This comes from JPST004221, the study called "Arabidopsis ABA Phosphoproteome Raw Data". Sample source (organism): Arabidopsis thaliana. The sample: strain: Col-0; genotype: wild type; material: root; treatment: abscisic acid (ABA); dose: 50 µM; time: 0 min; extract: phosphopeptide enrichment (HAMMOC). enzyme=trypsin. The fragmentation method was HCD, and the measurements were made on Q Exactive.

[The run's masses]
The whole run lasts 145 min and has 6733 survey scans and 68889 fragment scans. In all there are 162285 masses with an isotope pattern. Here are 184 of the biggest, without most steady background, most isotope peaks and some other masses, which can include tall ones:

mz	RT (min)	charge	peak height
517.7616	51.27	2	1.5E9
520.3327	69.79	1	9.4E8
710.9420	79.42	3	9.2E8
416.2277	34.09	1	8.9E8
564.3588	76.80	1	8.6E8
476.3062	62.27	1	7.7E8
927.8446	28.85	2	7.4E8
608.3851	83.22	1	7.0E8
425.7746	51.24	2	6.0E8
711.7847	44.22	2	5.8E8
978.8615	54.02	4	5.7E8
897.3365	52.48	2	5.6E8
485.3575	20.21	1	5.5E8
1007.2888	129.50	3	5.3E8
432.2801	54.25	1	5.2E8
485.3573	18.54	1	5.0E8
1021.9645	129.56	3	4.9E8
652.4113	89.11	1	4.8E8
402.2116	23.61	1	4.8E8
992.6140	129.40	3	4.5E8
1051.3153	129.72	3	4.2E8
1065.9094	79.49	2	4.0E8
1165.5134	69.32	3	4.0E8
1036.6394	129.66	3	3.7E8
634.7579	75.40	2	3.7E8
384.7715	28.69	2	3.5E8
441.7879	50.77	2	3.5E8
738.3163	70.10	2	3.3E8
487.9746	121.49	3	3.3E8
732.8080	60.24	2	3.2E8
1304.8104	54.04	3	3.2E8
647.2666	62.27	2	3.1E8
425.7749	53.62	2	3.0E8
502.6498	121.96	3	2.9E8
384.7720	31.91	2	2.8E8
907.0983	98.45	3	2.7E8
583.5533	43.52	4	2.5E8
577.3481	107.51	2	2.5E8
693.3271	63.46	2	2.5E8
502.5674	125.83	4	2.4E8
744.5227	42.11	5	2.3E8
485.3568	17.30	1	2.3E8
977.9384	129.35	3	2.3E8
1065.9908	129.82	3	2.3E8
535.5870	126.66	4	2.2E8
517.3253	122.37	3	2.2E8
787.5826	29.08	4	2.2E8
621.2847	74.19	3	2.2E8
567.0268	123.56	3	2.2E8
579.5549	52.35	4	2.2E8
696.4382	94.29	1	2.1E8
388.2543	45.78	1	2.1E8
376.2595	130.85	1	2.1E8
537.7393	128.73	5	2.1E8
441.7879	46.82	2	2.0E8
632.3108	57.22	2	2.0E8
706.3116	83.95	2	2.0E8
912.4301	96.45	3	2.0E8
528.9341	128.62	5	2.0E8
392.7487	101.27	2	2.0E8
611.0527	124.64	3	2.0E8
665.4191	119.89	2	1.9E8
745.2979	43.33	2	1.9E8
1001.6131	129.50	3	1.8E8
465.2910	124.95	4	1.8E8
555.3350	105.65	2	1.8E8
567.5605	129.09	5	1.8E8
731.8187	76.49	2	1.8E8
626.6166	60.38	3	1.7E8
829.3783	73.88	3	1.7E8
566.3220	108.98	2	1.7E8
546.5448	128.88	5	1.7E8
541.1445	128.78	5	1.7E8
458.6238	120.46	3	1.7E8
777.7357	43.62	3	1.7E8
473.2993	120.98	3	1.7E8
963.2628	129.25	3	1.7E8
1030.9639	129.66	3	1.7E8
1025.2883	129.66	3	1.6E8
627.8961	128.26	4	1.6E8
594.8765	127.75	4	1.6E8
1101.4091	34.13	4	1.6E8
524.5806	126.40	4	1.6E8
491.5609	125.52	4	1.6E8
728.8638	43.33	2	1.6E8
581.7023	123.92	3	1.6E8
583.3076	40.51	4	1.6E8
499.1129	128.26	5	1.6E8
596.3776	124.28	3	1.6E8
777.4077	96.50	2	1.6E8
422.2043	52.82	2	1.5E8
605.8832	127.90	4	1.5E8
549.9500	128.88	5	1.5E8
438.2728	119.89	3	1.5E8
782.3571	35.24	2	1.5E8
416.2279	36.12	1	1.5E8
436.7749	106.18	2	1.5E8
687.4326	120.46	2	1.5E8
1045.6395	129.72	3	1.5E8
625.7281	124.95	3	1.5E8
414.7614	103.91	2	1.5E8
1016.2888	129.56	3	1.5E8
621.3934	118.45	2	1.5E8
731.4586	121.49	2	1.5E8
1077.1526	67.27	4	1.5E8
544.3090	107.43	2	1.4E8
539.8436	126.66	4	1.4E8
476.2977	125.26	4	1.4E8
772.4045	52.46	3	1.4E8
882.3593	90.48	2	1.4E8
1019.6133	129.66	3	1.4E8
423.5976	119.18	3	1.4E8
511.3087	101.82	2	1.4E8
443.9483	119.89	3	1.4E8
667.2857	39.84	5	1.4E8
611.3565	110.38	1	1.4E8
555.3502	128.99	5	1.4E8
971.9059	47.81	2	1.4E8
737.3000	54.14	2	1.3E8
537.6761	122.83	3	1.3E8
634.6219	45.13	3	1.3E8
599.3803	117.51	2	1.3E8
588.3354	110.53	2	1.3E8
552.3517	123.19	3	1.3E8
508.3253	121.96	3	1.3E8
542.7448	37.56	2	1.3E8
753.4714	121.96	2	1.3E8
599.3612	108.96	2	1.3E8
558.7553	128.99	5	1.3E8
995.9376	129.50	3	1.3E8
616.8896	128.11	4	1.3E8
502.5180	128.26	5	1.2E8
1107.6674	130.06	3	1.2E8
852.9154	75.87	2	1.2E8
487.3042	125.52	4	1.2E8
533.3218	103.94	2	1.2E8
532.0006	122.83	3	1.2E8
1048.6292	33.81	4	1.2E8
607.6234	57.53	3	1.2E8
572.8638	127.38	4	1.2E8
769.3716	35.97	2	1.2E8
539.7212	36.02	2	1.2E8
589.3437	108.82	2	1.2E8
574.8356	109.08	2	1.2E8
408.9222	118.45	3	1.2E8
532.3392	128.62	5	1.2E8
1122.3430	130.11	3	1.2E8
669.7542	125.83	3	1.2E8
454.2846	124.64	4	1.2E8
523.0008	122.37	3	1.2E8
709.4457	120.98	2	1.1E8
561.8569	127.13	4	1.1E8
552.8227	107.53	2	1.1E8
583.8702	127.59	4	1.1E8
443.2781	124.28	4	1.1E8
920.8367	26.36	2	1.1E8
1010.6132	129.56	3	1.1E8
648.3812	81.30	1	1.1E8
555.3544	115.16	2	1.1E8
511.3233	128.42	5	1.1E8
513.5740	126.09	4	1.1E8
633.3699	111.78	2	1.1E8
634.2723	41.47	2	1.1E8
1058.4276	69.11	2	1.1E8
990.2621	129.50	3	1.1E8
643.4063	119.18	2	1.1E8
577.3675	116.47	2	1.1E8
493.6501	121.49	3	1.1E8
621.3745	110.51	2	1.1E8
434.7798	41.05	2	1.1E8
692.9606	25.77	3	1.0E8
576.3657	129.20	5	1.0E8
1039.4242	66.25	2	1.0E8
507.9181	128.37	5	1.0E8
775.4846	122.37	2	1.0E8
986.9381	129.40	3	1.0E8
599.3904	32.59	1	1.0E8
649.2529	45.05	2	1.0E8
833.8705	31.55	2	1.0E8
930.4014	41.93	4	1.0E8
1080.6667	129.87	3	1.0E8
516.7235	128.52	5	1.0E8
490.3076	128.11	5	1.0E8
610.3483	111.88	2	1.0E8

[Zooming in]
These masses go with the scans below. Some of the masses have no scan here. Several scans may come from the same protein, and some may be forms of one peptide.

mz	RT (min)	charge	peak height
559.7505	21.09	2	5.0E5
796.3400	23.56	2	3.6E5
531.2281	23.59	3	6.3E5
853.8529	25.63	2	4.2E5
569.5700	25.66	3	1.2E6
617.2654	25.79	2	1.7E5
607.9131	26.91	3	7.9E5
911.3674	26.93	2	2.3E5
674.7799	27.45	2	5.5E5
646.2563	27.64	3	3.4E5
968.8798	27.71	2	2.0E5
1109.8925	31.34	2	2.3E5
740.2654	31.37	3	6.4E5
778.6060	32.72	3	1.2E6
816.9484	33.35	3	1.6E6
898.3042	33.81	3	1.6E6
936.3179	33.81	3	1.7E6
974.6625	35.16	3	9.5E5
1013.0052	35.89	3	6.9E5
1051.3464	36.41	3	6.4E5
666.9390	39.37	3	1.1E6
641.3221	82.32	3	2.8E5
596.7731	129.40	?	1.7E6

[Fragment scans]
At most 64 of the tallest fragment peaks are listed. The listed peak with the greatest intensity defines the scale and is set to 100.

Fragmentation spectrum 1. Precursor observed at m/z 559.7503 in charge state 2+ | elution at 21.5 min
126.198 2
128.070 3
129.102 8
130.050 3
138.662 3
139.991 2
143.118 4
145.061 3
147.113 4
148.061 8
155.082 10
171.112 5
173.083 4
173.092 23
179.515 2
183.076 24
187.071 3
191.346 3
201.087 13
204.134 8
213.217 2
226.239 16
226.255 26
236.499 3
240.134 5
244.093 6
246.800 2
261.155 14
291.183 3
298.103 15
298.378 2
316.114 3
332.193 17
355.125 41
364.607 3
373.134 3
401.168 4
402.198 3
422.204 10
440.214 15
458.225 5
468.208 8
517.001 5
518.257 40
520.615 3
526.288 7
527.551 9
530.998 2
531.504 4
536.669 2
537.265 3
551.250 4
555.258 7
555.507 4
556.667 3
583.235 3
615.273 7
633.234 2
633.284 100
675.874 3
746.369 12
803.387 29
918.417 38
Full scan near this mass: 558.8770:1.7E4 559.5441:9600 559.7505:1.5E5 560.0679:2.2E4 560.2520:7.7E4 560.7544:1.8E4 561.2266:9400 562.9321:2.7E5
Peptide: EADGLDGEAGGK, secure
From: Nascent polypeptide-associated complex subunit alpha-like protein 1 (At3g12390, Q9LHG9)
Matched peaks: 633.284 = y7, 355.125 = b4-H2O, 518.257 = y6, 918.417 = y10, 803.387 = y9, 183.076 = b2-H2O, 173.092 = a2, 332.193 = y4, 298.103 = b3-H2O, 261.155 = y3, 201.087 = b2, 746.369 = y8, 204.134 = y2, 468.208 = b5-H2O, 129.102 = y1-H2O, 615.273 = y7-H2O, 244.093 = internal-ADG, 171.112 = internal-GL, 401.168 = internal-DGLD, 143.118 = internal-GL-CO, 147.113 = y1, 373.134 = b4, 402.198 = y9^2+, 583.235 = b6-H2O, 187.071 = internal-AD, 316.114 = b3

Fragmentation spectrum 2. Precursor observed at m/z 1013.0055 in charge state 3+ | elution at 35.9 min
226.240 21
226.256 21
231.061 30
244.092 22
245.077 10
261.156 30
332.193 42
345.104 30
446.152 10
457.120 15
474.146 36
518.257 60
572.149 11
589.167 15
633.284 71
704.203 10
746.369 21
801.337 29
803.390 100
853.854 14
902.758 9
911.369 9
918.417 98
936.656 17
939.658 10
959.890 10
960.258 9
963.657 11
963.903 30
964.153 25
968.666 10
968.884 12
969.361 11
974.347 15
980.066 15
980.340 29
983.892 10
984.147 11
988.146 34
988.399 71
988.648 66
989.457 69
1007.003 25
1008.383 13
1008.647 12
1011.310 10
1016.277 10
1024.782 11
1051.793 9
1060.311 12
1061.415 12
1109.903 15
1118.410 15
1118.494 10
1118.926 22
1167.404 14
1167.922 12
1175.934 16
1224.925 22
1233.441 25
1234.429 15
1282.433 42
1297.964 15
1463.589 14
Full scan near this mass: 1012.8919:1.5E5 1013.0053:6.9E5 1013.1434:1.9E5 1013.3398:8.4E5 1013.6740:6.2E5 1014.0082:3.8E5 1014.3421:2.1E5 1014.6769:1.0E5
Against scan 1, this peptide measures about 1918.51 Da heavier. Recurring here: that scan's y3, y4, y6, y7, y8, y9 and y10.
Peptide: DDNEDDDS(ph)DDDDKDDDEADGLDGEAGGK, secure
From: Nascent polypeptide-associated complex subunit alpha-like protein 1 (At3g12390, Q9LHG9)
Matched peaks: 803.390 = y9, 918.417 = y10, 633.284 = y7, 989.457 = y11, 518.257 = y6, 1282.433 = y24^2+, 332.193 = y4, 474.146 = b4, 345.104 = b3, 261.156 = y3, 231.061 = b2, 980.340 = parent-H3PO4^3+, 1233.441 = y24-H3PO4^2+, 1007.003 = parent-H2O^3+, 244.092 = internal-NE, 1224.925 = y23^2+, 746.369 = y8, 1175.934 = y23-H3PO4^2+, 1109.903 = y21^2+, 1297.964 = y25-H3PO4^2+, 1118.410 = y22-H3PO4^2+, 457.120 = b4-NH3, 1463.589 = y15, 853.854 = y17^2+, 1167.404 = y22^2+, 968.884 = y19^2+, 1024.782 = b17^2+, 572.149 = b5-NH3, 704.203 = b6, 446.152 = a4, 1016.277 = b17-NH3^2+, 245.077 = internal-ED, 1011.310 = b18-H3PO4^2+, 1118.494 = y12, 1051.793 = b18-NH3^2+, 911.369 = y18^2+, 960.258 = b16^2+

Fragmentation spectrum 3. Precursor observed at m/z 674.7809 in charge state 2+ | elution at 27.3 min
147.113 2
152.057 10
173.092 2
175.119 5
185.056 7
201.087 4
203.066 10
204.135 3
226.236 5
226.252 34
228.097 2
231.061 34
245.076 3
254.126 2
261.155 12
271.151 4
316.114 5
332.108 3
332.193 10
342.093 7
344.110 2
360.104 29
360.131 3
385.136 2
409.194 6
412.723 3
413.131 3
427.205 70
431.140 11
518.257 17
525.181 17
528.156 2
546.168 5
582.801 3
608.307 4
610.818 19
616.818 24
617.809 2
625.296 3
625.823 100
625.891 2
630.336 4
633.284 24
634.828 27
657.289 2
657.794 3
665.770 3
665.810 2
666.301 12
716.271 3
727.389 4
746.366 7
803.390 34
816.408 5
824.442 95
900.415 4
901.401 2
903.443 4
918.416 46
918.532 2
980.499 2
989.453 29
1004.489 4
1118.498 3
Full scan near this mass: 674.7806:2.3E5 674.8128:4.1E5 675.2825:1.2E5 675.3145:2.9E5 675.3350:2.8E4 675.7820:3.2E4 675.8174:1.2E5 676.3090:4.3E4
Relative to scan 1, the neutral mass is about 230.06 Da heavier. Recurring here: scan 1's y2, y3, y4, y6, y7, y8, y9 and y10. Shifted by that mass: that scan's b2 to 431.140 (b4 here), b3 to 546.168 (b5 here).
Peptide: DDEADGLDGEAGGK, secure
From: Nascent polypeptide-associated complex subunit alpha-like protein 1 (At3g12390, Q9LHG9)
Matched peaks: 918.416 = y10, 803.390 = y9, 231.061 = b2, 360.104 = b3, 989.453 = y11, 633.284 = y7, 518.257 = y6, 261.155 = y3, 431.140 = b4, 332.193 = y4, 203.066 = a2, 746.366 = y8, 342.093 = b3-H2O, 316.114 = internal-DEA, 546.168 = b5, 332.108 = a3, 204.135 = y2, 716.271 = b7, 413.131 = b4-H2O, 1118.498 = y12, 665.770 = parent-H2O^2+, 528.156 = b5-H2O, 147.113 = y1

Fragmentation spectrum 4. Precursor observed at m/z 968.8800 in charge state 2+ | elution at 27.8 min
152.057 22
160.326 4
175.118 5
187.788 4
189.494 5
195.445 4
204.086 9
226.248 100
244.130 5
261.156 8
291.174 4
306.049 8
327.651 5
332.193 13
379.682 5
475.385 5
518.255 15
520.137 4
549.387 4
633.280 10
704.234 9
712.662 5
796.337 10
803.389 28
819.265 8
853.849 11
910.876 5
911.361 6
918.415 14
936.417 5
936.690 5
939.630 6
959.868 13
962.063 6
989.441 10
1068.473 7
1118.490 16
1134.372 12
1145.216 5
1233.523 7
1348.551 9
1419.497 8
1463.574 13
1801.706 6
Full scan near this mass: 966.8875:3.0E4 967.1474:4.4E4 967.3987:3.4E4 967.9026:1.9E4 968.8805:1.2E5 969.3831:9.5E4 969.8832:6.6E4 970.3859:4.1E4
Against scan 3, this peptide measures about 588.20 Da heavier. The peaks in common include that scan's y3, y4, y6, y7, y9, y10, y11 and y12. Moved by the same mass: that scan's b2 to 819.265 (b7 here), b5 to 1134.372 (b10 here).
Peptide: DDDKDDDEADGLDGEAGGK, secure
From: Nascent polypeptide-associated complex subunit alpha-like protein 1 (At3g12390, Q9LHG9)
Matched peaks: 803.389 = y9, 1118.490 = y12, 518.255 = y6, 918.415 = y10, 332.193 = y4, 959.868 = parent-H2O^2+, 1463.574 = y15, 1134.372 = b10, 853.849 = y17^2+, 989.441 = y11, 633.280 = y7, 796.337 = y16^2+, 704.234 = b6, 1348.551 = y14, 819.265 = b7, 261.156 = y3, 1419.497 = b13, 1233.523 = y13, 911.361 = y18^2+, 244.130 = y3-NH3

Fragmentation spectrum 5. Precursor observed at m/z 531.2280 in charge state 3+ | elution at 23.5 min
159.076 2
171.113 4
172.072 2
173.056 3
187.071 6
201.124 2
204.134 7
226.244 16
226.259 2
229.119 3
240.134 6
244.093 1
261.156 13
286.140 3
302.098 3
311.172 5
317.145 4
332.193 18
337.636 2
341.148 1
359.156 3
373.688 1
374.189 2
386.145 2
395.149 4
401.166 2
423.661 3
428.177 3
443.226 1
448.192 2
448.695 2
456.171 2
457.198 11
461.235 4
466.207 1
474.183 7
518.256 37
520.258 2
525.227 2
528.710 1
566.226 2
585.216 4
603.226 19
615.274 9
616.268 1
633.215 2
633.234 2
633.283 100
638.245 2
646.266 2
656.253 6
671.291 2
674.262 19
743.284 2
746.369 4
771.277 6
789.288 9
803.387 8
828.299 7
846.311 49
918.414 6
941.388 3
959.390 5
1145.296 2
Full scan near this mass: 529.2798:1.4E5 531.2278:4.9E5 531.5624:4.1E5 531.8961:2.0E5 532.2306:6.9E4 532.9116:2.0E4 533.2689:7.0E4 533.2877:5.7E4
Compared with scan 3, this peptide measures about 243.11 Da heavier. Recurring here: that scan's y2, y3, y4, y6, y7, y8, y9 and y10. Shifted by that mass: that scan's b2 to 474.183 (b4 here), b3 to 603.226 (b5 here), b4 to 674.262 (b6 here), b5 to 789.288 (b7 here), b7 to 959.390 (b9 here).
Peptide: KDDDEADGLDGEAGGK, secure
From: Nascent polypeptide-associated complex subunit alpha-like protein 1 (At3g12390, Q9LHG9)
Matched peaks: 633.283 = y7, 846.311 = b8, 518.256 = y6, 603.226 = b5, 674.262 = b6, 332.193 = y4, 261.156 = y3, 789.288 = b7, 615.274 = y7-H2O, 803.387 = y9, 828.299 = b8-H2O, 474.183 = b4, 204.134 = y2, 771.277 = b7-H2O, 918.414 = y10, 187.071 = internal-AD, 656.253 = b6-H2O, 959.390 = b9, 317.145 = y7^2+, 461.235 = y5, 746.369 = y8, 585.216 = b5-H2O, 395.149 = b7^2+, 171.113 = internal-GL, 302.098 = internal-DGE, 941.388 = b9-H2O, 173.056 = internal-DG, 423.661 = b8^2+, 359.156 = b3, 229.119 = internal-LD, 286.140 = internal-DGL, 401.166 = internal-DGLD, 566.226 = b11^2+, 337.636 = b6^2+, 386.145 = b7-H2O^2+, 525.227 = parent-H2O^3+, 456.171 = b4-H2O, 201.124 = internal-LD-CO, 646.266 = a6, 159.076 = internal-AD-CO, 528.710 = b10-H2O^2+, 244.093 = internal-ADG, 443.226 = y5-H2O, 373.688 = y8^2+, 341.148 = b3-H2O

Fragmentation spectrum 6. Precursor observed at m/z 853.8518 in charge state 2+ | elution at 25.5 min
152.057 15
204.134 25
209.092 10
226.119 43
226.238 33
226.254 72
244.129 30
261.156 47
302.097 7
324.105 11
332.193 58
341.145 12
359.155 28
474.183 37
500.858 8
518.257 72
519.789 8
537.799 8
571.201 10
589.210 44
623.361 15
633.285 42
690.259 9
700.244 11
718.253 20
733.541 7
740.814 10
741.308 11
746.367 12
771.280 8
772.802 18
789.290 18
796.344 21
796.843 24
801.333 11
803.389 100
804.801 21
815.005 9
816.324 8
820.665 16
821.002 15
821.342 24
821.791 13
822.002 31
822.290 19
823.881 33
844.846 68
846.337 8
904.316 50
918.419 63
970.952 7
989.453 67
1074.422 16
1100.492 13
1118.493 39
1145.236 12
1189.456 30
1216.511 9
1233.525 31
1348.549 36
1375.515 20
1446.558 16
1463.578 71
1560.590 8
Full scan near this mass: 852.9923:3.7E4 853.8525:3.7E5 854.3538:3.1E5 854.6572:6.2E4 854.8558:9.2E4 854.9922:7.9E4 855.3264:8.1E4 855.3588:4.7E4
Relative to scan 5, the neutral mass is about 115.03 Da heavier. Shared peaks include that scan's y2, y3, y4, y6, y7, y8, y9 and y10. Shifted by that mass: scan 5's b3 to 474.183 (b4 here), b4 to 589.210 (b5 here), b5 to 718.253 (b6 here), b6 to 789.290 (b7 here), b7 to 904.316 (b8 here).
Peptide: DKDDDEADGLDGEAGGK, secure
From: Nascent polypeptide-associated complex subunit alpha-like protein 1 (At3g12390, Q9LHG9)
Matched peaks: 803.389 = y9, 518.257 = y6, 1463.578 = y15, 844.846 = parent-H2O^2+, 989.453 = y11, 918.419 = y10, 332.193 = y4, 904.316 = b8, 261.156 = y3, 589.210 = b5, 226.119 = b2-H2O, 633.285 = y7, 1118.493 = y12, 474.183 = b4, 1348.549 = y14, 1233.525 = y13, 244.129 = b2, 1189.456 = b11, 359.155 = b3, 204.134 = y2, 796.843 = y16^2+ isotope, 796.344 = y16^2+, 1375.515 = b13, 718.253 = b6, 789.290 = b7, 1074.422 = b10, 1446.558 = b14, 1100.492 = y12-H2O, 341.145 = b3-H2O, 746.367 = y8, 700.244 = b6-H2O, 571.201 = b5-H2O, 690.259 = a6, 1560.590 = b16, 771.280 = b7-H2O, 302.097 = internal-DGE

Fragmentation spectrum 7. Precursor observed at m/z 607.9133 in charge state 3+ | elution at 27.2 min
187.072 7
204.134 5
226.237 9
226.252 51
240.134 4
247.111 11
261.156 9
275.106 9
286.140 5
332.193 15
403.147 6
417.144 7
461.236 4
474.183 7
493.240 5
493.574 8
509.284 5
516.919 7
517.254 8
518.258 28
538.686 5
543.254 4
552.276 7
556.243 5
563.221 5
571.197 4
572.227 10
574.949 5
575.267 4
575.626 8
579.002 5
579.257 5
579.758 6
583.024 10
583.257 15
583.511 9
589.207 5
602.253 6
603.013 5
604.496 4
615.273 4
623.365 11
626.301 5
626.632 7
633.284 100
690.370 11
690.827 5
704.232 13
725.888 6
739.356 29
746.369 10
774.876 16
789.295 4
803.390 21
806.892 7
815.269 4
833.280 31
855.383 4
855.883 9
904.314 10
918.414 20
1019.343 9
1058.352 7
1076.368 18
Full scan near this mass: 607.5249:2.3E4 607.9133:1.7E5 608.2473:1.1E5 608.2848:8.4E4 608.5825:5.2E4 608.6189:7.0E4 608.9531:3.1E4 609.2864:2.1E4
Compared with scan 4, the neutral mass is about 115.03 Da lighter. Shared peaks include scan 4's y3, y4, y6, y7, y9 and y10. Shifted by that mass: that scan's b6 to 589.207 (b5 here), b7 to 704.232 (b6 here), b10 to 1019.343 (b9 here).
Peptide: DDKDDDEADGLDGEAGGK, secure
From: Nascent polypeptide-associated complex subunit alpha-like protein 1 (At3g12390, Q9LHG9)
Matched peaks: 633.284 = y7, 833.280 = b7, 518.258 = y6, 803.390 = y9, 918.414 = y10, 1076.368 = b10, 332.193 = y4, 704.232 = b6, 746.369 = y8, 904.314 = b8, 261.156 = y3, 1019.343 = b9, 474.183 = b4, 417.144 = b7^2+, 1058.352 = b10-H2O, 187.072 = internal-AD, 286.140 = internal-DGL, 204.134 = y2, 538.686 = b10^2+, 589.207 = b5, 615.273 = y7-H2O, 461.236 = y5, 571.197 = b5-H2O, 815.269 = b7-H2O

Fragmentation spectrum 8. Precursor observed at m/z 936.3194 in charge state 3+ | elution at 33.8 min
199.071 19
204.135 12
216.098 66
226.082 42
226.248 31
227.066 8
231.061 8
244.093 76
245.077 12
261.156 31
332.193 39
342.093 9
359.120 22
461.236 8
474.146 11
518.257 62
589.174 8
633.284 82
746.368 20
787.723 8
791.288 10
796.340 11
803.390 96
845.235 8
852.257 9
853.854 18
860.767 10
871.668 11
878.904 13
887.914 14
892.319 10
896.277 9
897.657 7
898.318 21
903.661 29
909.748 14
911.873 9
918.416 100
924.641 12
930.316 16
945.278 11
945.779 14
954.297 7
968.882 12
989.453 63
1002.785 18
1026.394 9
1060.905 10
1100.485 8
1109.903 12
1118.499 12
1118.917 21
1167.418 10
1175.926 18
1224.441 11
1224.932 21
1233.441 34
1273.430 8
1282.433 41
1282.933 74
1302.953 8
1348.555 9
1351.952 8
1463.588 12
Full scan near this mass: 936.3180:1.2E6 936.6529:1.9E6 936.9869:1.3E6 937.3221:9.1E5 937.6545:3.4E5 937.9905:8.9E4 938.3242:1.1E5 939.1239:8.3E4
Compared with scan 2, this peptide measures about 230.06 Da lighter. Shared peaks include that scan's y10, y11, y12, y15, y17^2+, y19^2+, y21^2+ and y24^2+. Moved by the same mass, divided by the ion's charge: that scan's b4 to 244.093 (b2 here), b6 to 474.146 (b4 here), b16^2+ to 845.235 (b14^2+ here), b17^2+ to 909.748 (b15^2+ here), y18^2+ to 796.340 (y16^2+ here).
Peptide: NEDDDS(ph)DDDDKDDDEADGLDGEAGGK, secure
From: Nascent polypeptide-associated complex subunit alpha-like protein 1 (At3g12390, Q9LHG9)
Matched peaks: 918.416 = y10, 803.390 = y9, 633.284 = y7, 244.093 = b2, 1282.933 = y24^2+ isotope, 216.098 = a2, 989.453 = y11, 518.257 = y6, 226.082 = b2-H2O, 1282.433 = y24^2+, 332.193 = y4, 1233.441 = y24-H3PO4^2+, 261.156 = y3, 903.661 = parent-H3PO4^3+, 359.120 = b3, 746.368 = y8, 1002.785 = b17^2+, 1175.926 = y23-H3PO4^2+, 853.854 = y17^2+, 930.316 = parent-H2O^3+, 909.748 = b15^2+, 945.779 = b16^2+ isotope, 245.077 = internal-ED, 1463.588 = y15, 1118.499 = y12, 968.882 = y19^2+, 1109.903 = y21^2+, 204.135 = y2, 474.146 = b4, 796.340 = y16^2+, 945.278 = b16^2+, 1060.905 = y21-H3PO4^2+, 860.767 = b15-H3PO4^2+, 1026.394 = y20^2+, 1348.555 = y14, 896.277 = b16-H3PO4^2+, 342.093 = b3-NH3, 845.235 = b14^2+, 787.723 = b13^2+, 461.236 = y5, 1273.430 = y24-H2O^2+, 227.066 = b2-NH3, 589.174 = b5, 1100.485 = y12-H2O, 231.061 = internal-DD

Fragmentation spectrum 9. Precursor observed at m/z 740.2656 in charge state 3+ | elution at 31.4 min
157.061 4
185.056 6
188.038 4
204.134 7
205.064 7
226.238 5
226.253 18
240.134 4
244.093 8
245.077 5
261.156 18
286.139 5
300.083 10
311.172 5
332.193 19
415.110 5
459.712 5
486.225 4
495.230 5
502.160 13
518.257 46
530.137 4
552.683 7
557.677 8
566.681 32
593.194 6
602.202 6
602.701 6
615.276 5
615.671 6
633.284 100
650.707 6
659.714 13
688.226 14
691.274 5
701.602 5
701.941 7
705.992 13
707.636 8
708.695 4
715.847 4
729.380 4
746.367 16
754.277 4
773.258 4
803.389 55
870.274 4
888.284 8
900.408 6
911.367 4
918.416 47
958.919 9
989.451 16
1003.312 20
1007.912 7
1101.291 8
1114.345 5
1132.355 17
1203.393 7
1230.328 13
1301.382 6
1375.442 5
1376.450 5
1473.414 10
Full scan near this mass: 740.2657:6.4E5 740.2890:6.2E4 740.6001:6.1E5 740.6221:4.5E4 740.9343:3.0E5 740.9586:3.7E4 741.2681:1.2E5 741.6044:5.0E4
Against scan 8, this peptide measures about 588.16 Da lighter. Shared peaks include that scan's y3, y4, y6, y7, y8, y9, y10 and y11. Moved by the same mass, divided by the ion's charge: that scan's b15^2+ to 615.671 (b10^2+ here), b17^2+ to 708.695 (b12^2+ here).
Peptide: S(ph)DDDDKDDDEADGLDGEAGGK, secure
From: Nascent polypeptide-associated complex subunit alpha-like protein 1 (At3g12390, Q9LHG9)
Matched peaks: 633.284 = y7, 803.389 = y9, 918.416 = y10, 518.257 = y6, 566.681 = b10-H3PO4^2+, 1003.312 = b9-H3PO4, 332.193 = y4, 261.156 = y3, 1132.355 = b10-H3PO4, 746.367 = y8, 989.451 = y11, 688.226 = b13-H3PO4^2+, 502.160 = b9-H3PO4^2+, 1230.328 = b10, 659.714 = b12-H3PO4^2+, 1473.414 = b13, 300.083 = b3-H3PO4, 244.093 = internal-ADG, 1101.291 = b9, 888.284 = b8-H3PO4, 1203.393 = b11-H3PO4, 204.134 = y2, 900.408 = y10-H2O, 602.701 = b11-H3PO4^2+ isotope, 615.671 = b10^2+, 185.056 = b2-H3PO4, 602.202 = b11-H3PO4^2+, 286.139 = internal-DGL, 245.077 = internal-DE, 1376.450 = b13-H3PO4 isotope, 459.712 = y10^2+, 1375.442 = b13-H3PO4, 495.230 = y11^2+, 415.110 = b4-H3PO4, 615.276 = y7-H2O, 911.367 = y18^2+, 708.695 = b12^2+, 773.258 = b7-H3PO4, 486.225 = y11-H2O^2+, 530.137 = b5-H3PO4

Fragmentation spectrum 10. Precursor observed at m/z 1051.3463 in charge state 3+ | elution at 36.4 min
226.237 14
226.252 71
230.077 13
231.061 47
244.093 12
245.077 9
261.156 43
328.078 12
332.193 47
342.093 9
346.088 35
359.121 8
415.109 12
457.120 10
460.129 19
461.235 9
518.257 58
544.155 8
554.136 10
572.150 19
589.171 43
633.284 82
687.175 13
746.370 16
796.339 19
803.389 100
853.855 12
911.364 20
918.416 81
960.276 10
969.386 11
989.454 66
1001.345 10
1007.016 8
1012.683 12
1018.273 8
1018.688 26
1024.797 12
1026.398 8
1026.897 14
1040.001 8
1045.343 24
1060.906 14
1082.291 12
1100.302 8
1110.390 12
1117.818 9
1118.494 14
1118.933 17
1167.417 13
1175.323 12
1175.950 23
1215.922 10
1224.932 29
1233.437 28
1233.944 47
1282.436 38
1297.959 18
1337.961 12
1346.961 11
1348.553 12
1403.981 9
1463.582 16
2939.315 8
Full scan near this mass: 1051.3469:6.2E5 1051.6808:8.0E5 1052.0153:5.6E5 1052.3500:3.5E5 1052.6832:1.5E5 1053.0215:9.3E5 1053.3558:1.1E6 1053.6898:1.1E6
Compared with scan 2, this peptide measures about 115.02 Da heavier. Shared peaks include that scan's y11, y12, y15, y17^2+, y18^2+, y22^2+, y23^2+ and y24^2+. Shifted by that mass, divided by the ion's charge: scan 2's b3 to 460.129 (b4 here), b4 to 589.171 (b5 here), b17^2+ to 1082.291 (b18^2+ here), y19^2+ to 1026.398 (y20^2+ here).
Peptide: DDDNEDDDS(ph)DDDDKDDDEADGLDGEAGGK, secure
From: Nascent polypeptide-associated complex subunit alpha-like protein 1 (At3g12390, Q9LHG9)
Matched peaks: 803.389 = y9, 633.284 = y7, 918.416 = y10, 989.454 = y11, 518.257 = y6, 332.193 = y4, 1233.944 = y24-H3PO4^2+ isotope, 231.061 = b2, 261.156 = y3, 589.171 = b5, 1282.436 = y24^2+, 346.088 = b3, 1224.932 = y23^2+, 1233.437 = y24-H3PO4^2+, 1018.688 = parent-H3PO4^3+, 1045.343 = parent-H2O^3+, 911.364 = y18^2+, 460.129 = b4, 572.150 = b5-NH3, 796.339 = y16^2+, 1297.959 = y25-H3PO4^2+, 1463.582 = y15, 746.370 = y8, 1026.897 = y20^2+ isotope, 1060.906 = y21-H3PO4^2+, 1118.494 = y12, 230.077 = internal-DN, 687.175 = b6-NH3, 1167.417 = y22^2+, 244.093 = internal-NE, 853.855 = y17^2+, 1348.553 = y14, 1175.323 = b20^2+, 1337.961 = y25-H2O^2+, 1082.291 = b18^2+, 328.078 = b3-H2O, 1346.961 = y25^2+, 1215.922 = y23-H2O^2+, 461.235 = y5, 1403.981 = y26^2+, 1117.818 = b19^2+, 245.077 = internal-ED, 359.121 = internal-DNE, 1026.398 = y20^2+

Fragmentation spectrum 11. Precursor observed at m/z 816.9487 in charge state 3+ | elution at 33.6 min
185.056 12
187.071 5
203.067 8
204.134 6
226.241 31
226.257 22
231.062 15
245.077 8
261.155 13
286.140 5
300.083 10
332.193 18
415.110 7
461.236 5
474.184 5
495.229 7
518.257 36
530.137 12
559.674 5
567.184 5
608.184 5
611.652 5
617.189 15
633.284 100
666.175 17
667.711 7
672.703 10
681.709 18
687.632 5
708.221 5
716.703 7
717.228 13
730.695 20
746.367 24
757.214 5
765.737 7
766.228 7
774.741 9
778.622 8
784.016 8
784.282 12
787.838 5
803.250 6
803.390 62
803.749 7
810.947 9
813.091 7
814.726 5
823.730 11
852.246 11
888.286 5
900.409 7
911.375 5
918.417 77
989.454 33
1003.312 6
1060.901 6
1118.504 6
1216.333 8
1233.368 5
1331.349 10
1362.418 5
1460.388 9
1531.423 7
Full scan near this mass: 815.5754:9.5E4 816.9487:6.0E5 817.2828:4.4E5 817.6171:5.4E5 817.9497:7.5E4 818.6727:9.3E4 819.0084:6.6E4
Relative to scan 9, this peptide measures about 230.05 Da heavier. Shared peaks include that scan's y6, y7, y8, y9, y10, y11, y11^2+ and y18^2+. Shifted by that mass, divided by the ion's charge: that scan's b9 to 1331.349 (b11 here), b10 to 1460.388 (b12 here), b10^2+ to 730.695 (b12^2+ here), b12^2+ to 823.730 (b14^2+ here).
Peptide: DDS(ph)DDDDKDDDEADGLDGEAGGK, secure
From: Nascent polypeptide-associated complex subunit alpha-like protein 1 (At3g12390, Q9LHG9)
Matched peaks: 633.284 = y7, 918.417 = y10, 803.390 = y9, 518.257 = y6, 989.454 = y11, 746.367 = y8, 730.695 = b12^2+, 332.193 = y4, 681.709 = b12-H3PO4^2+, 666.175 = b11^2+, 231.062 = b2, 617.189 = b11-H3PO4^2+, 261.155 = y3, 717.228 = b13-H3PO4^2+, 530.137 = b5-H3PO4, 852.246 = b15^2+, 823.730 = b14^2+, 1331.349 = b11, 300.083 = b3-H3PO4, 1460.388 = b12, 810.947 = parent-H2O^3+, 774.741 = b14-H3PO4^2+, 203.067 = a2, 245.077 = internal-DE, 803.749 = b15-H3PO4^2+ isotope, 495.229 = y11^2+, 900.409 = y10-H2O, 415.110 = b4-H3PO4, 1531.423 = b13, 1003.312 = b9-H3PO4, 803.250 = b15-H3PO4^2+, 1118.504 = y12, 204.134 = y2, 1060.901 = y21-H3PO4^2+, 911.375 = y18^2+, 757.214 = b13-H2O^2+, 1362.418 = b12-H3PO4, 286.140 = internal-DGL, 461.236 = y5, 187.071 = internal-AD, 1233.368 = b11-H3PO4, 814.726 = b14-H2O^2+, 474.184 = internal-DDDK, 888.286 = b8-H3PO4, 559.674 = b10-H3PO4^2+

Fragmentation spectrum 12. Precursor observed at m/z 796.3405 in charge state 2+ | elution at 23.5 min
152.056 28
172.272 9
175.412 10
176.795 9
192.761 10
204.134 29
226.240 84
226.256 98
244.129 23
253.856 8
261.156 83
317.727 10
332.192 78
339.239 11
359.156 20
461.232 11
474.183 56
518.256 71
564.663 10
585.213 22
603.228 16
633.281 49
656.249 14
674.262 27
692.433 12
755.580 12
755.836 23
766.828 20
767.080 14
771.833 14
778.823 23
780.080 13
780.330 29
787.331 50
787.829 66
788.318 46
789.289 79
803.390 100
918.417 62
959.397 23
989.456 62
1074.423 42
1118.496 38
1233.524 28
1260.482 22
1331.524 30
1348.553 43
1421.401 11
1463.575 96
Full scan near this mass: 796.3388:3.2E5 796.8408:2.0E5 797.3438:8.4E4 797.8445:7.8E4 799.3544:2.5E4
The same neutral mass as scan 5, at another charge and at about the same time. Shared peaks include scan 5's y2, y3, y4, y5, y6, y7, y9 and y10.
Peptide: KDDDEADGLDGEAGGK, secure
From: Nascent polypeptide-associated complex subunit alpha-like protein 1 (At3g12390, Q9LHG9)
Matched peaks: 803.390 = y9, 1463.575 = y15, 261.156 = y3, 789.289 = b7, 332.192 = y4, 518.256 = y6, 787.829 = parent-NH3^2+, 918.417 = y10, 989.456 = y11, 474.183 = b4, 787.331 = parent-H2O^2+, 633.281 = y7, 1348.553 = y14, 1074.423 = b10, 1118.496 = y12, 1331.524 = b13, 204.134 = y2, 1233.524 = y13, 674.262 = b6, 959.397 = b9, 244.129 = b2, 1260.482 = b12, 585.213 = b5-H2O, 359.156 = b3, 603.228 = b5, 656.249 = b6-H2O, 461.232 = y5

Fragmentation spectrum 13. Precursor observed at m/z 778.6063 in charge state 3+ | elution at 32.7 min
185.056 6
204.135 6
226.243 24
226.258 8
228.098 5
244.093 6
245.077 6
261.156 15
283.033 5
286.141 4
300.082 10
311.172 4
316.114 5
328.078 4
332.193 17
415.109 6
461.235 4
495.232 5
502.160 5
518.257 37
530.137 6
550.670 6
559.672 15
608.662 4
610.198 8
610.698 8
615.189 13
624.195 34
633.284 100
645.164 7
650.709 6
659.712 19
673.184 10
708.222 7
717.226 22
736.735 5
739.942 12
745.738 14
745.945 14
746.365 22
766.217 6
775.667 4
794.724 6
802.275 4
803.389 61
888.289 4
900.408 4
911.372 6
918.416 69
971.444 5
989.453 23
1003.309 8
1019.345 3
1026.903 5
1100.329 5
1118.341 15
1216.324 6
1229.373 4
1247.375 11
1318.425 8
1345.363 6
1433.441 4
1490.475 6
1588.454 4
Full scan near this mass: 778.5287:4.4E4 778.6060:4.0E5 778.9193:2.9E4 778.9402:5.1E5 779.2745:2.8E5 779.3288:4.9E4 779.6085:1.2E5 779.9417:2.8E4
Compared with scan 9, this peptide measures about 115.02 Da heavier. Recurring here: that scan's y6, y7, y8, y9, y10, y11, y11^2+ and y18^2+. Moved by the same mass, divided by the ion's charge: that scan's b9 to 1216.324 (b10 here), b10 to 1345.363 (b11 here), b10^2+ to 673.184 (b11^2+ here), b12^2+ to 766.217 (b13^2+ here), b13 to 1588.454 (b14 here).
Peptide: DS(ph)DDDDKDDDEADGLDGEAGGK, secure
From: Nascent polypeptide-associated complex subunit alpha-like protein 1 (At3g12390, Q9LHG9)
Matched peaks: 633.284 = y7, 918.416 = y10, 803.389 = y9, 518.257 = y6, 624.195 = b11-H3PO4^2+, 989.453 = y11, 746.365 = y8, 717.226 = b13-H3PO4^2+, 659.712 = b12-H3PO4^2+, 332.193 = y4, 559.672 = b10-H3PO4^2+, 261.156 = y3, 1118.341 = b10-H3PO4, 745.738 = b14-H3PO4^2+, 745.945 = parent-H3PO4^3+, 1247.375 = b11-H3PO4, 673.184 = b11^2+, 300.082 = b3-H3PO4, 1318.425 = b12-H3PO4, 1003.309 = b9-H3PO4, 645.164 = b6-H3PO4, 415.109 = b4-H3PO4, 245.077 = internal-DE, 1345.363 = b11, 244.093 = internal-ADG, 530.137 = b5-H3PO4, 766.217 = b13^2+, 1216.324 = b10, 794.724 = b14^2+, 911.372 = y18^2+, 185.056 = b2-H3PO4, 1490.475 = b14-H3PO4, 204.135 = y2, 283.033 = b2, 316.114 = internal-DEA, 495.232 = y11^2+, 502.160 = b9-H3PO4^2+, 971.444 = y11-H2O, 900.408 = y10-H2O, 608.662 = b10^2+, 802.275 = b15-H3PO4^2+, 1588.454 = b14, 286.141 = internal-DGL, 1433.441 = b13-H3PO4, 461.235 = y5, 888.289 = b8-H3PO4

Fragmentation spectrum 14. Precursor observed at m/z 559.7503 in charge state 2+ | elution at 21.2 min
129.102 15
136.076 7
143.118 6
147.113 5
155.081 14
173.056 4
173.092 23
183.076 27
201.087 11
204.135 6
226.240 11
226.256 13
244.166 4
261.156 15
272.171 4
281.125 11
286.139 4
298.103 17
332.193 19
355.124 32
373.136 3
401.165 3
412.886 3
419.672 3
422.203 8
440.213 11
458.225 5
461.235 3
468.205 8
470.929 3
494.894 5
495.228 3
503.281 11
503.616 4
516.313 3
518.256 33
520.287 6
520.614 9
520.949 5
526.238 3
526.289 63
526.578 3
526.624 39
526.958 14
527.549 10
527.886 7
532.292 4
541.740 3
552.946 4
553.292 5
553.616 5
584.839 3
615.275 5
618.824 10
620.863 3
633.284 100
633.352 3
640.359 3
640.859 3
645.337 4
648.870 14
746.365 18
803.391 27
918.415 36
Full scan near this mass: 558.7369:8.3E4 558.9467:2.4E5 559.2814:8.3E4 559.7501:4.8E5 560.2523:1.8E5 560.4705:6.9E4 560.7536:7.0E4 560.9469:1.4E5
Same precursor as scan 1 and at about the same time. The peaks in common include scan 1's y2, y3, y4, y6, y7, y8, y9 and y10.
Peptide: EADGLDGEAGGK, secure
From: Nascent polypeptide-associated complex subunit alpha-like protein 1 (At3g12390, Q9LHG9)
Matched peaks: 633.284 = y7, 918.415 = y10, 518.256 = y6, 355.124 = b4-H2O, 183.076 = b2-H2O, 803.391 = y9, 173.092 = a2, 332.193 = y4, 746.365 = y8, 298.103 = b3-H2O, 261.156 = y3, 129.102 = y1-H2O, 201.087 = b2, 468.205 = b5-H2O, 204.135 = y2, 147.113 = y1, 615.275 = y7-H2O, 173.056 = internal-DG, 286.139 = internal-DGL, 401.165 = internal-DGLD, 461.235 = y5, 495.228 = y11^2+, 373.136 = b4

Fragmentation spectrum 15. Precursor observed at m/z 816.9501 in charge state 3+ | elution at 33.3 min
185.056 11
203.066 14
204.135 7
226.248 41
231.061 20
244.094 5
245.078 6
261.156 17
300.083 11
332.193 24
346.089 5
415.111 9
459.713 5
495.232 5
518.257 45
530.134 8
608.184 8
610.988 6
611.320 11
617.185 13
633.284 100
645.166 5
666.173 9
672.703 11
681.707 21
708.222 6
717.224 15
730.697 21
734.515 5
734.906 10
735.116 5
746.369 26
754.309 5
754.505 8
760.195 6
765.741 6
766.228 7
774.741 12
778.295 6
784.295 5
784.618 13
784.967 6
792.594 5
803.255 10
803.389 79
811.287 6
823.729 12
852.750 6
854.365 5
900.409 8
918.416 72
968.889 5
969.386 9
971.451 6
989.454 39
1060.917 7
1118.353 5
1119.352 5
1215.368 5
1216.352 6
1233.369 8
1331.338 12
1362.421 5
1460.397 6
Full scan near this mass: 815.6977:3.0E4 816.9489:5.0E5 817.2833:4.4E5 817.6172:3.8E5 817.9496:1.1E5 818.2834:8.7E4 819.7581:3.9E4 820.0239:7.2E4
The same precursor as scan 11 and at about the same time. Recurring here: scan 11's y4, y6, y7, y8, y9, y10, y11 and y11^2+.
Peptide: DDS(ph)DDDDKDDDEADGLDGEAGGK, secure
From: Nascent polypeptide-associated complex subunit alpha-like protein 1 (At3g12390, Q9LHG9)
Matched peaks: 633.284 = y7, 803.389 = y9, 918.416 = y10, 518.257 = y6, 989.454 = y11, 746.369 = y8, 332.193 = y4, 681.707 = b12-H3PO4^2+, 730.697 = b12^2+, 231.061 = b2, 261.156 = y3, 717.224 = b13-H3PO4^2+, 203.066 = a2, 617.185 = b11-H3PO4^2+, 823.729 = b14^2+, 1331.338 = b11, 774.741 = b14-H3PO4^2+, 300.083 = b3-H3PO4, 803.255 = b15-H3PO4^2+, 666.173 = b11^2+, 415.111 = b4-H3PO4, 969.386 = y19^2+ isotope, 1233.369 = b11-H3PO4, 530.134 = b5-H3PO4, 900.409 = y10-H2O, 204.135 = y2, 245.078 = internal-DE, 760.195 = b7-H3PO4, 1460.397 = b12, 971.451 = y11-H2O, 968.889 = y19^2+, 784.295 = parent-H3PO4^3+, 244.094 = internal-ADG, 346.089 = internal-DDD, 495.232 = y11^2+, 1362.421 = b12-H3PO4, 459.713 = y10^2+, 645.166 = b6-H3PO4

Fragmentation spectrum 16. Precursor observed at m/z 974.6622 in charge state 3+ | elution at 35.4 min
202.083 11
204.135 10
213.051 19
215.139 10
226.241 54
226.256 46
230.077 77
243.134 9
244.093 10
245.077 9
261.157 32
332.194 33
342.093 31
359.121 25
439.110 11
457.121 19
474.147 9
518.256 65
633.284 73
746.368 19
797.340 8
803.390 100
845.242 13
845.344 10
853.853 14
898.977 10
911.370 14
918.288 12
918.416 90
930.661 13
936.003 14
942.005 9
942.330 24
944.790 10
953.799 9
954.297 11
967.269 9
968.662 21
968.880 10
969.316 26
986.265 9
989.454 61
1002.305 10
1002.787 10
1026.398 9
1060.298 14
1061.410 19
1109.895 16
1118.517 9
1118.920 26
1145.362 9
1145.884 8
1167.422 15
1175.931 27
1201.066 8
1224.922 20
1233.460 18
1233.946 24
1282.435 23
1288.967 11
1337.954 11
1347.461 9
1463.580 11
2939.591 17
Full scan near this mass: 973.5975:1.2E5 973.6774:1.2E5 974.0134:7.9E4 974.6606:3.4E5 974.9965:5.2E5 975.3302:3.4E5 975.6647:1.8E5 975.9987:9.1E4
Relative to scan 8, this peptide measures about 115.03 Da heavier. Recurring here: scan 8's y10, y11, y15, y17^2+, y19^2+, y20^2+, y21^2+ and y24^2+. Moved by the same mass, divided by the ion's charge: scan 8's b2 to 359.121 (b3 here), b3 to 474.147 (b4 here), b13^2+ to 845.242 (b14^2+ here), b15^2+ to 967.269 (b16^2+ here), b16^2+ to 1002.787 (b17^2+ here).
Peptide: DNEDDDS(ph)DDDDKDDDEADGLDGEAGGK, secure
From: Nascent polypeptide-associated complex subunit alpha-like protein 1 (At3g12390, Q9LHG9)
Matched peaks: 803.390 = y9, 918.416 = y10, 230.077 = b2, 633.284 = y7, 518.256 = y6, 989.454 = y11, 332.194 = y4, 261.157 = y3, 342.093 = b3-NH3, 1175.931 = y23-H3PO4^2+, 359.121 = b3, 1282.435 = y24^2+, 968.662 = parent-H2O^3+, 1224.922 = y23^2+, 746.368 = y8, 457.121 = b4-NH3, 213.051 = b2-NH3, 1233.460 = y24-H3PO4^2+, 1109.895 = y21^2+, 853.853 = y17^2+, 1060.298 = b18^2+, 911.370 = y18^2+, 845.242 = b14^2+, 918.288 = b16-H3PO4^2+, 954.297 = b17-H3PO4^2+ isotope, 1337.954 = y25-H2O^2+, 202.083 = a2, 1463.580 = y15, 1002.787 = b17^2+, 204.135 = y2, 244.093 = internal-NE, 968.880 = y19^2+, 845.344 = y17-NH3^2+, 942.005 = parent-H3PO4^3+, 474.147 = b4, 1026.398 = y20^2+, 245.077 = internal-ED, 967.269 = b16^2+, 1145.362 = b20^2+, 953.799 = b17-H3PO4^2+

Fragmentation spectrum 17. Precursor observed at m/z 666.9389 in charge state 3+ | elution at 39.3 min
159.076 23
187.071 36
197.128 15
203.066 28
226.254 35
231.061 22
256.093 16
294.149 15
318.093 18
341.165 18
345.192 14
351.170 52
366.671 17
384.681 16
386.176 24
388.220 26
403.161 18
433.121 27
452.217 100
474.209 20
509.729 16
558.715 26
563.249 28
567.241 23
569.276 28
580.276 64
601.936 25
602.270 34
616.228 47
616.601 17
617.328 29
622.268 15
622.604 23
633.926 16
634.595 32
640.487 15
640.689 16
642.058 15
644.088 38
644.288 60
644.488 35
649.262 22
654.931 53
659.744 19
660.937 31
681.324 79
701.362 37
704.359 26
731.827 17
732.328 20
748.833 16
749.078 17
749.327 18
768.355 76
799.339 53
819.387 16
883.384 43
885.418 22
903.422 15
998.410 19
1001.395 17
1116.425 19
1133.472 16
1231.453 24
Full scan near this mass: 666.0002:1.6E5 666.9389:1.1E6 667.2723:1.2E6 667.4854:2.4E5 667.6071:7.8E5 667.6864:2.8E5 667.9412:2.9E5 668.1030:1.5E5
Peptide: ADS(ph)FKGISDDDSTQTGM(ox)K, secure
From: Type IV inositol polyphosphate 5-phosphatase 3 (IP5P3, Q8H0Z6)
Matched peaks: 452.217 = y4, 681.324 = y6, 768.355 = y7, 580.276 = y5, 799.339 = b7, 351.170 = y3, 616.228 = b11^2+, 883.384 = y8, 701.362 = b7-H3PO4, 187.071 = b2, 660.937 = parent-H2O^3+, 617.328 = y6-CH4SO, 563.249 = y5-NH3, 203.066 = internal-SD, 433.121 = internal-SDDD, 388.220 = y4-CH4SO, 558.715 = b10^2+, 704.359 = y7-CH4SO, 1231.453 = b11, 567.241 = b11-H3PO4^2+, 159.076 = a2, 231.061 = internal-DD, 659.744 = b12^2+, 998.410 = y9, 1116.425 = b10, 403.161 = b4-H3PO4, 341.165 = y6^2+, 318.093 = internal-SDD, 1001.395 = b9, 384.681 = y7^2+, 256.093 = b3-H3PO4, 1133.472 = b11-H3PO4, 509.729 = b10-H3PO4^2+, 819.387 = y8-CH4SO, 903.422 = b9-H3PO4, 294.149 = y2

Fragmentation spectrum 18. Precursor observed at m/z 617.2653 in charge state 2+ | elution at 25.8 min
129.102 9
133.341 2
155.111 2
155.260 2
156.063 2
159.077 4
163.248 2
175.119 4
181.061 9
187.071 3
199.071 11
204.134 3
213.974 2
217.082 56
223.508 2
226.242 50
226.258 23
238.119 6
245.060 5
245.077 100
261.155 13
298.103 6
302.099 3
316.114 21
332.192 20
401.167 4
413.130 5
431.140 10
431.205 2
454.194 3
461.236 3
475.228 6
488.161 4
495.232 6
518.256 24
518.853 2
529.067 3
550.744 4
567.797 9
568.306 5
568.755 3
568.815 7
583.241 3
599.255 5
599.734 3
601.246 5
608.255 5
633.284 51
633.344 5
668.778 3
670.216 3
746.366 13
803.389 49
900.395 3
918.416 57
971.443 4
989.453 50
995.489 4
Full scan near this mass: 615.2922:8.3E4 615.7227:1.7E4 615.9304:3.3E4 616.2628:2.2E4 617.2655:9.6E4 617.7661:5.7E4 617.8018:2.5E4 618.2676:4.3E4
Compared with scan 1, the neutral mass is about 115.03 Da heavier. Shared peaks include that scan's y2, y3, y4, y6, y7, y8, y9 and y10. Shifted by that mass: scan 1's b2 to 316.114 (b3 here), b3 to 431.140 (b4 here), b4 to 488.161 (b5 here).
Peptide: DEADGLDGEAGGK, secure
From: Nascent polypeptide-associated complex subunit alpha-like protein 1 (At3g12390, Q9LHG9)
Matched peaks: 245.077 = b2, 918.416 = y10, 217.082 = a2, 633.284 = y7, 989.453 = y11, 803.389 = y9, 518.256 = y6, 316.114 = b3, 332.192 = y4, 746.366 = y8, 261.155 = y3, 431.140 = b4, 129.102 = y1-H2O, 298.103 = b3-H2O, 495.232 = y11^2+, 601.246 = b6, 413.130 = b4-H2O, 608.255 = parent-H2O^2+, 550.744 = y12-H2O^2+, 971.443 = y11-H2O, 401.167 = internal-DGLD, 488.161 = b5, 159.077 = internal-AD-CO, 204.134 = y2, 461.236 = y5, 302.099 = internal-DGE, 187.071 = internal-AD, 583.241 = b6-H2O

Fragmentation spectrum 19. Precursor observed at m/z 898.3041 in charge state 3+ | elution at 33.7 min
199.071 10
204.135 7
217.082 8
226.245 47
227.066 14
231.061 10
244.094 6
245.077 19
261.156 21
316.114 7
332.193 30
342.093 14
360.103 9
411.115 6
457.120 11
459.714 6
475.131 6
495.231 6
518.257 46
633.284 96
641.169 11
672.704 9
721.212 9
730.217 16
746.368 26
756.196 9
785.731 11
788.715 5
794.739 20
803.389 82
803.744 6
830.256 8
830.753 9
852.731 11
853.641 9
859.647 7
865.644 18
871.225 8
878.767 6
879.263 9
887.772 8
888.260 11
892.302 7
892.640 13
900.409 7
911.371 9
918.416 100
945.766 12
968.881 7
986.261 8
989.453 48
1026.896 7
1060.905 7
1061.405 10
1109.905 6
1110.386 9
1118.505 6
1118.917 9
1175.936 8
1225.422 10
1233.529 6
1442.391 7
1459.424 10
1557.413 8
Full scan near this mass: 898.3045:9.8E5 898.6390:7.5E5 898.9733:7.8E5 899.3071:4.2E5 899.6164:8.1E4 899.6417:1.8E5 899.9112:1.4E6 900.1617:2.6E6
Relative to scan 8, the neutral mass is about 114.05 Da lighter. The two peak together, so the shorter may have broken off the longer in the ion source. The peaks in common include scan 8's y6, y7, y8, y9, y10, y11, y12 and y19^2+. Shifted by that mass, divided by the ion's charge: scan 8's b3 to 245.077 (b2 here), b4 to 360.103 (b3 here), b5 to 475.131 (b4 here), b15^2+ to 852.731 (b14^2+ here), b17^2+ to 945.766 (b16^2+ here).
Peptide: EDDDS(ph)DDDDKDDDEADGLDGEAGGK, secure
From: Nascent polypeptide-associated complex subunit alpha-like protein 1 (At3g12390, Q9LHG9)
Matched peaks: 918.416 = y10, 633.284 = y7, 803.389 = y9, 989.453 = y11, 518.257 = y6, 332.193 = y4, 746.368 = y8, 261.156 = y3, 245.077 = b2, 865.644 = parent-H3PO4^3+, 227.066 = b2-H2O, 342.093 = b3-H2O, 892.640 = parent-H2O^3+ isotope, 945.766 = b16^2+, 852.731 = b14^2+, 457.120 = b4-H2O, 231.061 = internal-DD, 1061.405 = y21-H3PO4^2+ isotope, 360.103 = b3, 911.371 = y18^2+, 1557.413 = b13-H2O, 1175.936 = y23-H3PO4^2+, 217.082 = a2, 968.881 = y19^2+, 204.135 = y2, 1060.905 = y21-H3PO4^2+, 892.302 = parent-H2O^3+, 316.114 = internal-DEA, 900.409 = y10-H2O, 495.231 = y11^2+, 1233.529 = y13, 1118.505 = y12, 803.744 = b14-H3PO4^2+, 475.131 = b4, 244.094 = internal-ADG, 459.714 = y10^2+

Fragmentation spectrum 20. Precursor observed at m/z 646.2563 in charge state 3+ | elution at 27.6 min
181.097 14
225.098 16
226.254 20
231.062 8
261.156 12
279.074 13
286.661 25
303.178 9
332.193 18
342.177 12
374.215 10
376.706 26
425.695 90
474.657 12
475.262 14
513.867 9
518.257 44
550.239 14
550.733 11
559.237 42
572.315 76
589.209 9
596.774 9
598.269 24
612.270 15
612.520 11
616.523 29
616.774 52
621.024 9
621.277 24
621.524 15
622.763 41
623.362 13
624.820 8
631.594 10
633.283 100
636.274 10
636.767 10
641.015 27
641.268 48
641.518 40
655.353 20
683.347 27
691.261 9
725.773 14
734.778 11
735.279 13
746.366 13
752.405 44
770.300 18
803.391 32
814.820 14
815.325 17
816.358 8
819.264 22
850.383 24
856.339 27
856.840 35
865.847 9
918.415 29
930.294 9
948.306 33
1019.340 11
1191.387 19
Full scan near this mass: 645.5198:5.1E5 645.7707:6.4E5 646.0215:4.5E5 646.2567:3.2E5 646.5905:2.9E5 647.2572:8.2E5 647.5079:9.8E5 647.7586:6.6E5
Same neutral mass as scan 4, at another charge and at about the same time. Shared peaks include scan 4's b7, y3, y4, y6, y7, y9 and y10.
Peptide: DDDKDDDEADGLDGEAGGK, secure
From: Nascent polypeptide-associated complex subunit alpha-like protein 1 (At3g12390, Q9LHG9)
Matched peaks: 633.283 = y7, 518.257 = y6, 948.306 = b8, 803.391 = y9, 918.415 = y10, 819.264 = b7, 1191.387 = b11, 332.193 = y4, 746.366 = y8, 261.156 = y3, 474.657 = b8^2+, 1019.340 = b9, 589.209 = b5, 930.294 = b8-H2O, 231.062 = b2

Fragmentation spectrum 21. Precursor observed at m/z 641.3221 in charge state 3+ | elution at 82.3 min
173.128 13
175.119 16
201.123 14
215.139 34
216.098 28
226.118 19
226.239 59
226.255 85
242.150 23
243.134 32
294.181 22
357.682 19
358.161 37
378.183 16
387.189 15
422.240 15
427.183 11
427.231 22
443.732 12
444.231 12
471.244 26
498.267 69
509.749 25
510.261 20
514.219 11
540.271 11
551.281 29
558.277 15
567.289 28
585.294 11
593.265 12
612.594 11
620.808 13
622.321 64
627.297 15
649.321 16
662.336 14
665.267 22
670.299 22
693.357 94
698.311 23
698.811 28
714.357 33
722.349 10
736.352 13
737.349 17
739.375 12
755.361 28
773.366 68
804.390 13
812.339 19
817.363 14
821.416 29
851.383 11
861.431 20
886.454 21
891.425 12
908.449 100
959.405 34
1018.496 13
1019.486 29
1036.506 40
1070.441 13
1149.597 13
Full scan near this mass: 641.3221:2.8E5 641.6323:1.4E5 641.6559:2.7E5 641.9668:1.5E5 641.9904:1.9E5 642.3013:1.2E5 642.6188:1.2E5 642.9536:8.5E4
Peptide: IEDLSSQLQSQAAEQFK, favoured or IEDLSSQIQSQAAEQFK, outside chance
The I/L forms fit the peaks equally well.
From: Nascent polypeptide-associated complex subunit alpha-like protein 1 (At3g12390, Q9LHG9) (or a close relative)
Matched peaks, taking the likeliest candidate: 908.449 = y8, 693.357 = y6, 773.366 = b7, 622.321 = y5, 1036.506 = y9, 358.161 = b3, 215.139 = a2, 243.134 = b2, 551.281 = y4, 1019.486 = y9-NH3, 821.416 = y7, 216.098 = internal-SQ, 755.361 = b7-H2O, 471.244 = b4, 509.749 = y9-H2O^2+, 242.150 = internal-QL, 294.181 = y2, 886.454 = b8, 422.240 = y3, 558.277 = b5, 627.297 = b6-H2O, 201.123 = internal-LS, 173.128 = internal-LS-CO, 1149.597 = y10, 804.390 = y7-NH3, 1018.496 = y9-H2O, 891.425 = y8-NH3, 540.271 = b5-H2O

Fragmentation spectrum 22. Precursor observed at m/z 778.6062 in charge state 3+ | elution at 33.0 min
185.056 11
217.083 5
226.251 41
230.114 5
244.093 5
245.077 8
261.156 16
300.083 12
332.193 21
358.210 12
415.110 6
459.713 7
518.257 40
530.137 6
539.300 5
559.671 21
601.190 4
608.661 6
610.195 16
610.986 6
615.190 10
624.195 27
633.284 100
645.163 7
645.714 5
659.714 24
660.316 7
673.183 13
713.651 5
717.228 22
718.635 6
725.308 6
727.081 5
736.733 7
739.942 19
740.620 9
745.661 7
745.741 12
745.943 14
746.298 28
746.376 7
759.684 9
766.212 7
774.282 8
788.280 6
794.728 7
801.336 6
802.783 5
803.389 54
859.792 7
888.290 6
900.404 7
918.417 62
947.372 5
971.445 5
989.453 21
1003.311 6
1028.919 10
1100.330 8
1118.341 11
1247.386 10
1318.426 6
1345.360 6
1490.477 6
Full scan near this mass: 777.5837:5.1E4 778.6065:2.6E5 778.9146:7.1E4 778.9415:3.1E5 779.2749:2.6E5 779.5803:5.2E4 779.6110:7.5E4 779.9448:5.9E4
The same precursor as scan 13 and at about the same time. Shared peaks include scan 13's b14^2+, y3, y4, y6, y7, y9, y10 and y11.
Peptide: DS(ph)DDDDKDDDEADGLDGEAGGK, secure
From: Nascent polypeptide-associated complex subunit alpha-like protein 1 (At3g12390, Q9LHG9)
Matched peaks: 633.284 = y7, 918.417 = y10, 803.389 = y9, 518.257 = y6, 624.195 = b11-H3PO4^2+, 659.714 = b12-H3PO4^2+, 717.228 = b13-H3PO4^2+, 559.671 = b10-H3PO4^2+, 989.453 = y11, 332.193 = y4, 261.156 = y3, 745.943 = parent-H3PO4^3+, 673.183 = b11^2+, 745.741 = b14-H3PO4^2+, 300.083 = b3-H3PO4, 1118.341 = b10-H3PO4, 185.056 = b2-H3PO4, 1247.386 = b11-H3PO4, 245.077 = internal-DE, 859.792 = b16-H3PO4^2+, 459.713 = y10^2+, 766.212 = b13^2+, 900.404 = y10-H2O, 794.728 = b14^2+, 645.163 = b6-H3PO4, 1003.311 = b9-H3PO4, 415.110 = b4-H3PO4, 1318.426 = b12-H3PO4, 608.661 = b10^2+, 888.290 = b8-H3PO4, 1345.360 = b11, 530.137 = b5-H3PO4, 1490.477 = b14-H3PO4, 244.093 = internal-ADG, 971.445 = y11-H2O, 217.083 = internal-DE-CO

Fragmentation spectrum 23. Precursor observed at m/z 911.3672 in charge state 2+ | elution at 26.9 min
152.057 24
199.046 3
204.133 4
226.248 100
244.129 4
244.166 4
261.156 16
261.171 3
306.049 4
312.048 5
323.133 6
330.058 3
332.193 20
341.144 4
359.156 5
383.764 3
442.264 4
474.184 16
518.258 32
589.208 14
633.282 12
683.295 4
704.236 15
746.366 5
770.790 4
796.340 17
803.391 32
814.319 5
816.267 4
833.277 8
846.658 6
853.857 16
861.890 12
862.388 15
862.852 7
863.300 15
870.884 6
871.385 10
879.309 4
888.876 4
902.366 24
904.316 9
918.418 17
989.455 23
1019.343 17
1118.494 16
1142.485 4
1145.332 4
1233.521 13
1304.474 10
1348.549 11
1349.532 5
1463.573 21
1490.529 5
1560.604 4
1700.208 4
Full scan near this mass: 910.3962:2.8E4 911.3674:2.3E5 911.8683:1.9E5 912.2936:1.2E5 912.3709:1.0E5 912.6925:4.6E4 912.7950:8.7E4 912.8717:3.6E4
The same neutral mass as scan 7, at another charge and at about the same time. Recurring here: that scan's y2, y3, y4, y6, y7, y8, y9 and y10.
Peptide: DDKDDDEADGLDGEAGGK, secure
From: Nascent polypeptide-associated complex subunit alpha-like protein 1 (At3g12390, Q9LHG9)
Matched peaks: 803.391 = y9, 518.258 = y6, 902.366 = parent-H2O^2+, 989.455 = y11, 1463.573 = y15, 332.193 = y4, 796.340 = y16^2+, 918.418 = y10, 1019.343 = b9, 474.184 = b4, 1118.494 = y12, 853.857 = y17^2+, 261.156 = y3, 704.236 = b6, 589.208 = b5, 1233.521 = y13, 633.282 = y7, 1348.549 = y14, 1304.474 = b12, 904.316 = b8, 833.277 = b7, 359.156 = b3, 746.366 = y8, 1490.529 = b14, 341.144 = b3-H2O, 204.133 = y2, 244.129 = y3-NH3

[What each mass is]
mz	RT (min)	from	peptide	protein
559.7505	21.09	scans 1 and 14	EADGLDGEAGGK	At3g12390
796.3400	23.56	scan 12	KDDDEADGLDGEAGGK	At3g12390
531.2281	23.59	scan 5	KDDDEADGLDGEAGGK	At3g12390
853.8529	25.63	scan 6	DKDDDEADGLDGEAGGK	At3g12390
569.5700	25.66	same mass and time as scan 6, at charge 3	DKDDDEADGLDGEAGGK	At3g12390
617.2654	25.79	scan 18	DEADGLDGEAGGK	At3g12390
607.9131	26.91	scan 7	DDKDDDEADGLDGEAGGK	At3g12390
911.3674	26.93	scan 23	DDKDDDEADGLDGEAGGK	At3g12390
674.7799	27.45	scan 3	DDEADGLDGEAGGK	At3g12390
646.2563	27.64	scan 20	DDDKDDDEADGLDGEAGGK	At3g12390
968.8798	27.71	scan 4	DDDKDDDEADGLDGEAGGK	At3g12390
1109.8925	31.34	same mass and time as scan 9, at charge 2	S(ph)DDDDKDDDEADGLDGEAGGK	At3g12390
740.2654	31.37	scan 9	S(ph)DDDDKDDDEADGLDGEAGGK	At3g12390
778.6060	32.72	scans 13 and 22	DS(ph)DDDDKDDDEADGLDGEAGGK	At3g12390
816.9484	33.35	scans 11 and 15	DDS(ph)DDDDKDDDEADGLDGEAGGK	At3g12390
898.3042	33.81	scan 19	EDDDS(ph)DDDDKDDDEADGLDGEAGGK	At3g12390
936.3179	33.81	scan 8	NEDDDS(ph)DDDDKDDDEADGLDGEAGGK	At3g12390
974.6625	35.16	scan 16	DNEDDDS(ph)DDDDKDDDEADGLDGEAGGK	At3g12390
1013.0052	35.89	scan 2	DDNEDDDS(ph)DDDDKDDDEADGLDGEAGGK	At3g12390
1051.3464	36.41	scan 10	DDDNEDDDS(ph)DDDDKDDDEADGLDGEAGGK	At3g12390
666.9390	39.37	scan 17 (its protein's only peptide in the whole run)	ADS(ph)FKGISDDDSTQTGM(ox)K	IP5P3 (rests on one peptide)
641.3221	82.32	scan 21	IEDLSSQLQSQAAEQFK (I or L uncertain)	At3g12390 (or a close relative)
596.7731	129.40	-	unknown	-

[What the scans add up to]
- Scans 1, 2, 3, 4, 5, 6, 7, 8, 9, 10, 11, 12, 13, 14, 15, 16, 18, 19, 20, 21, 22 and 23: 16 peptides of Nascent polypeptide-associated complex subunit alpha-like protein 1 (At3g12390, Q9LHG9). These scans cover residues 28-56 and 118-134 of its 203 residues. 1 of the peptides could also come from a close relative.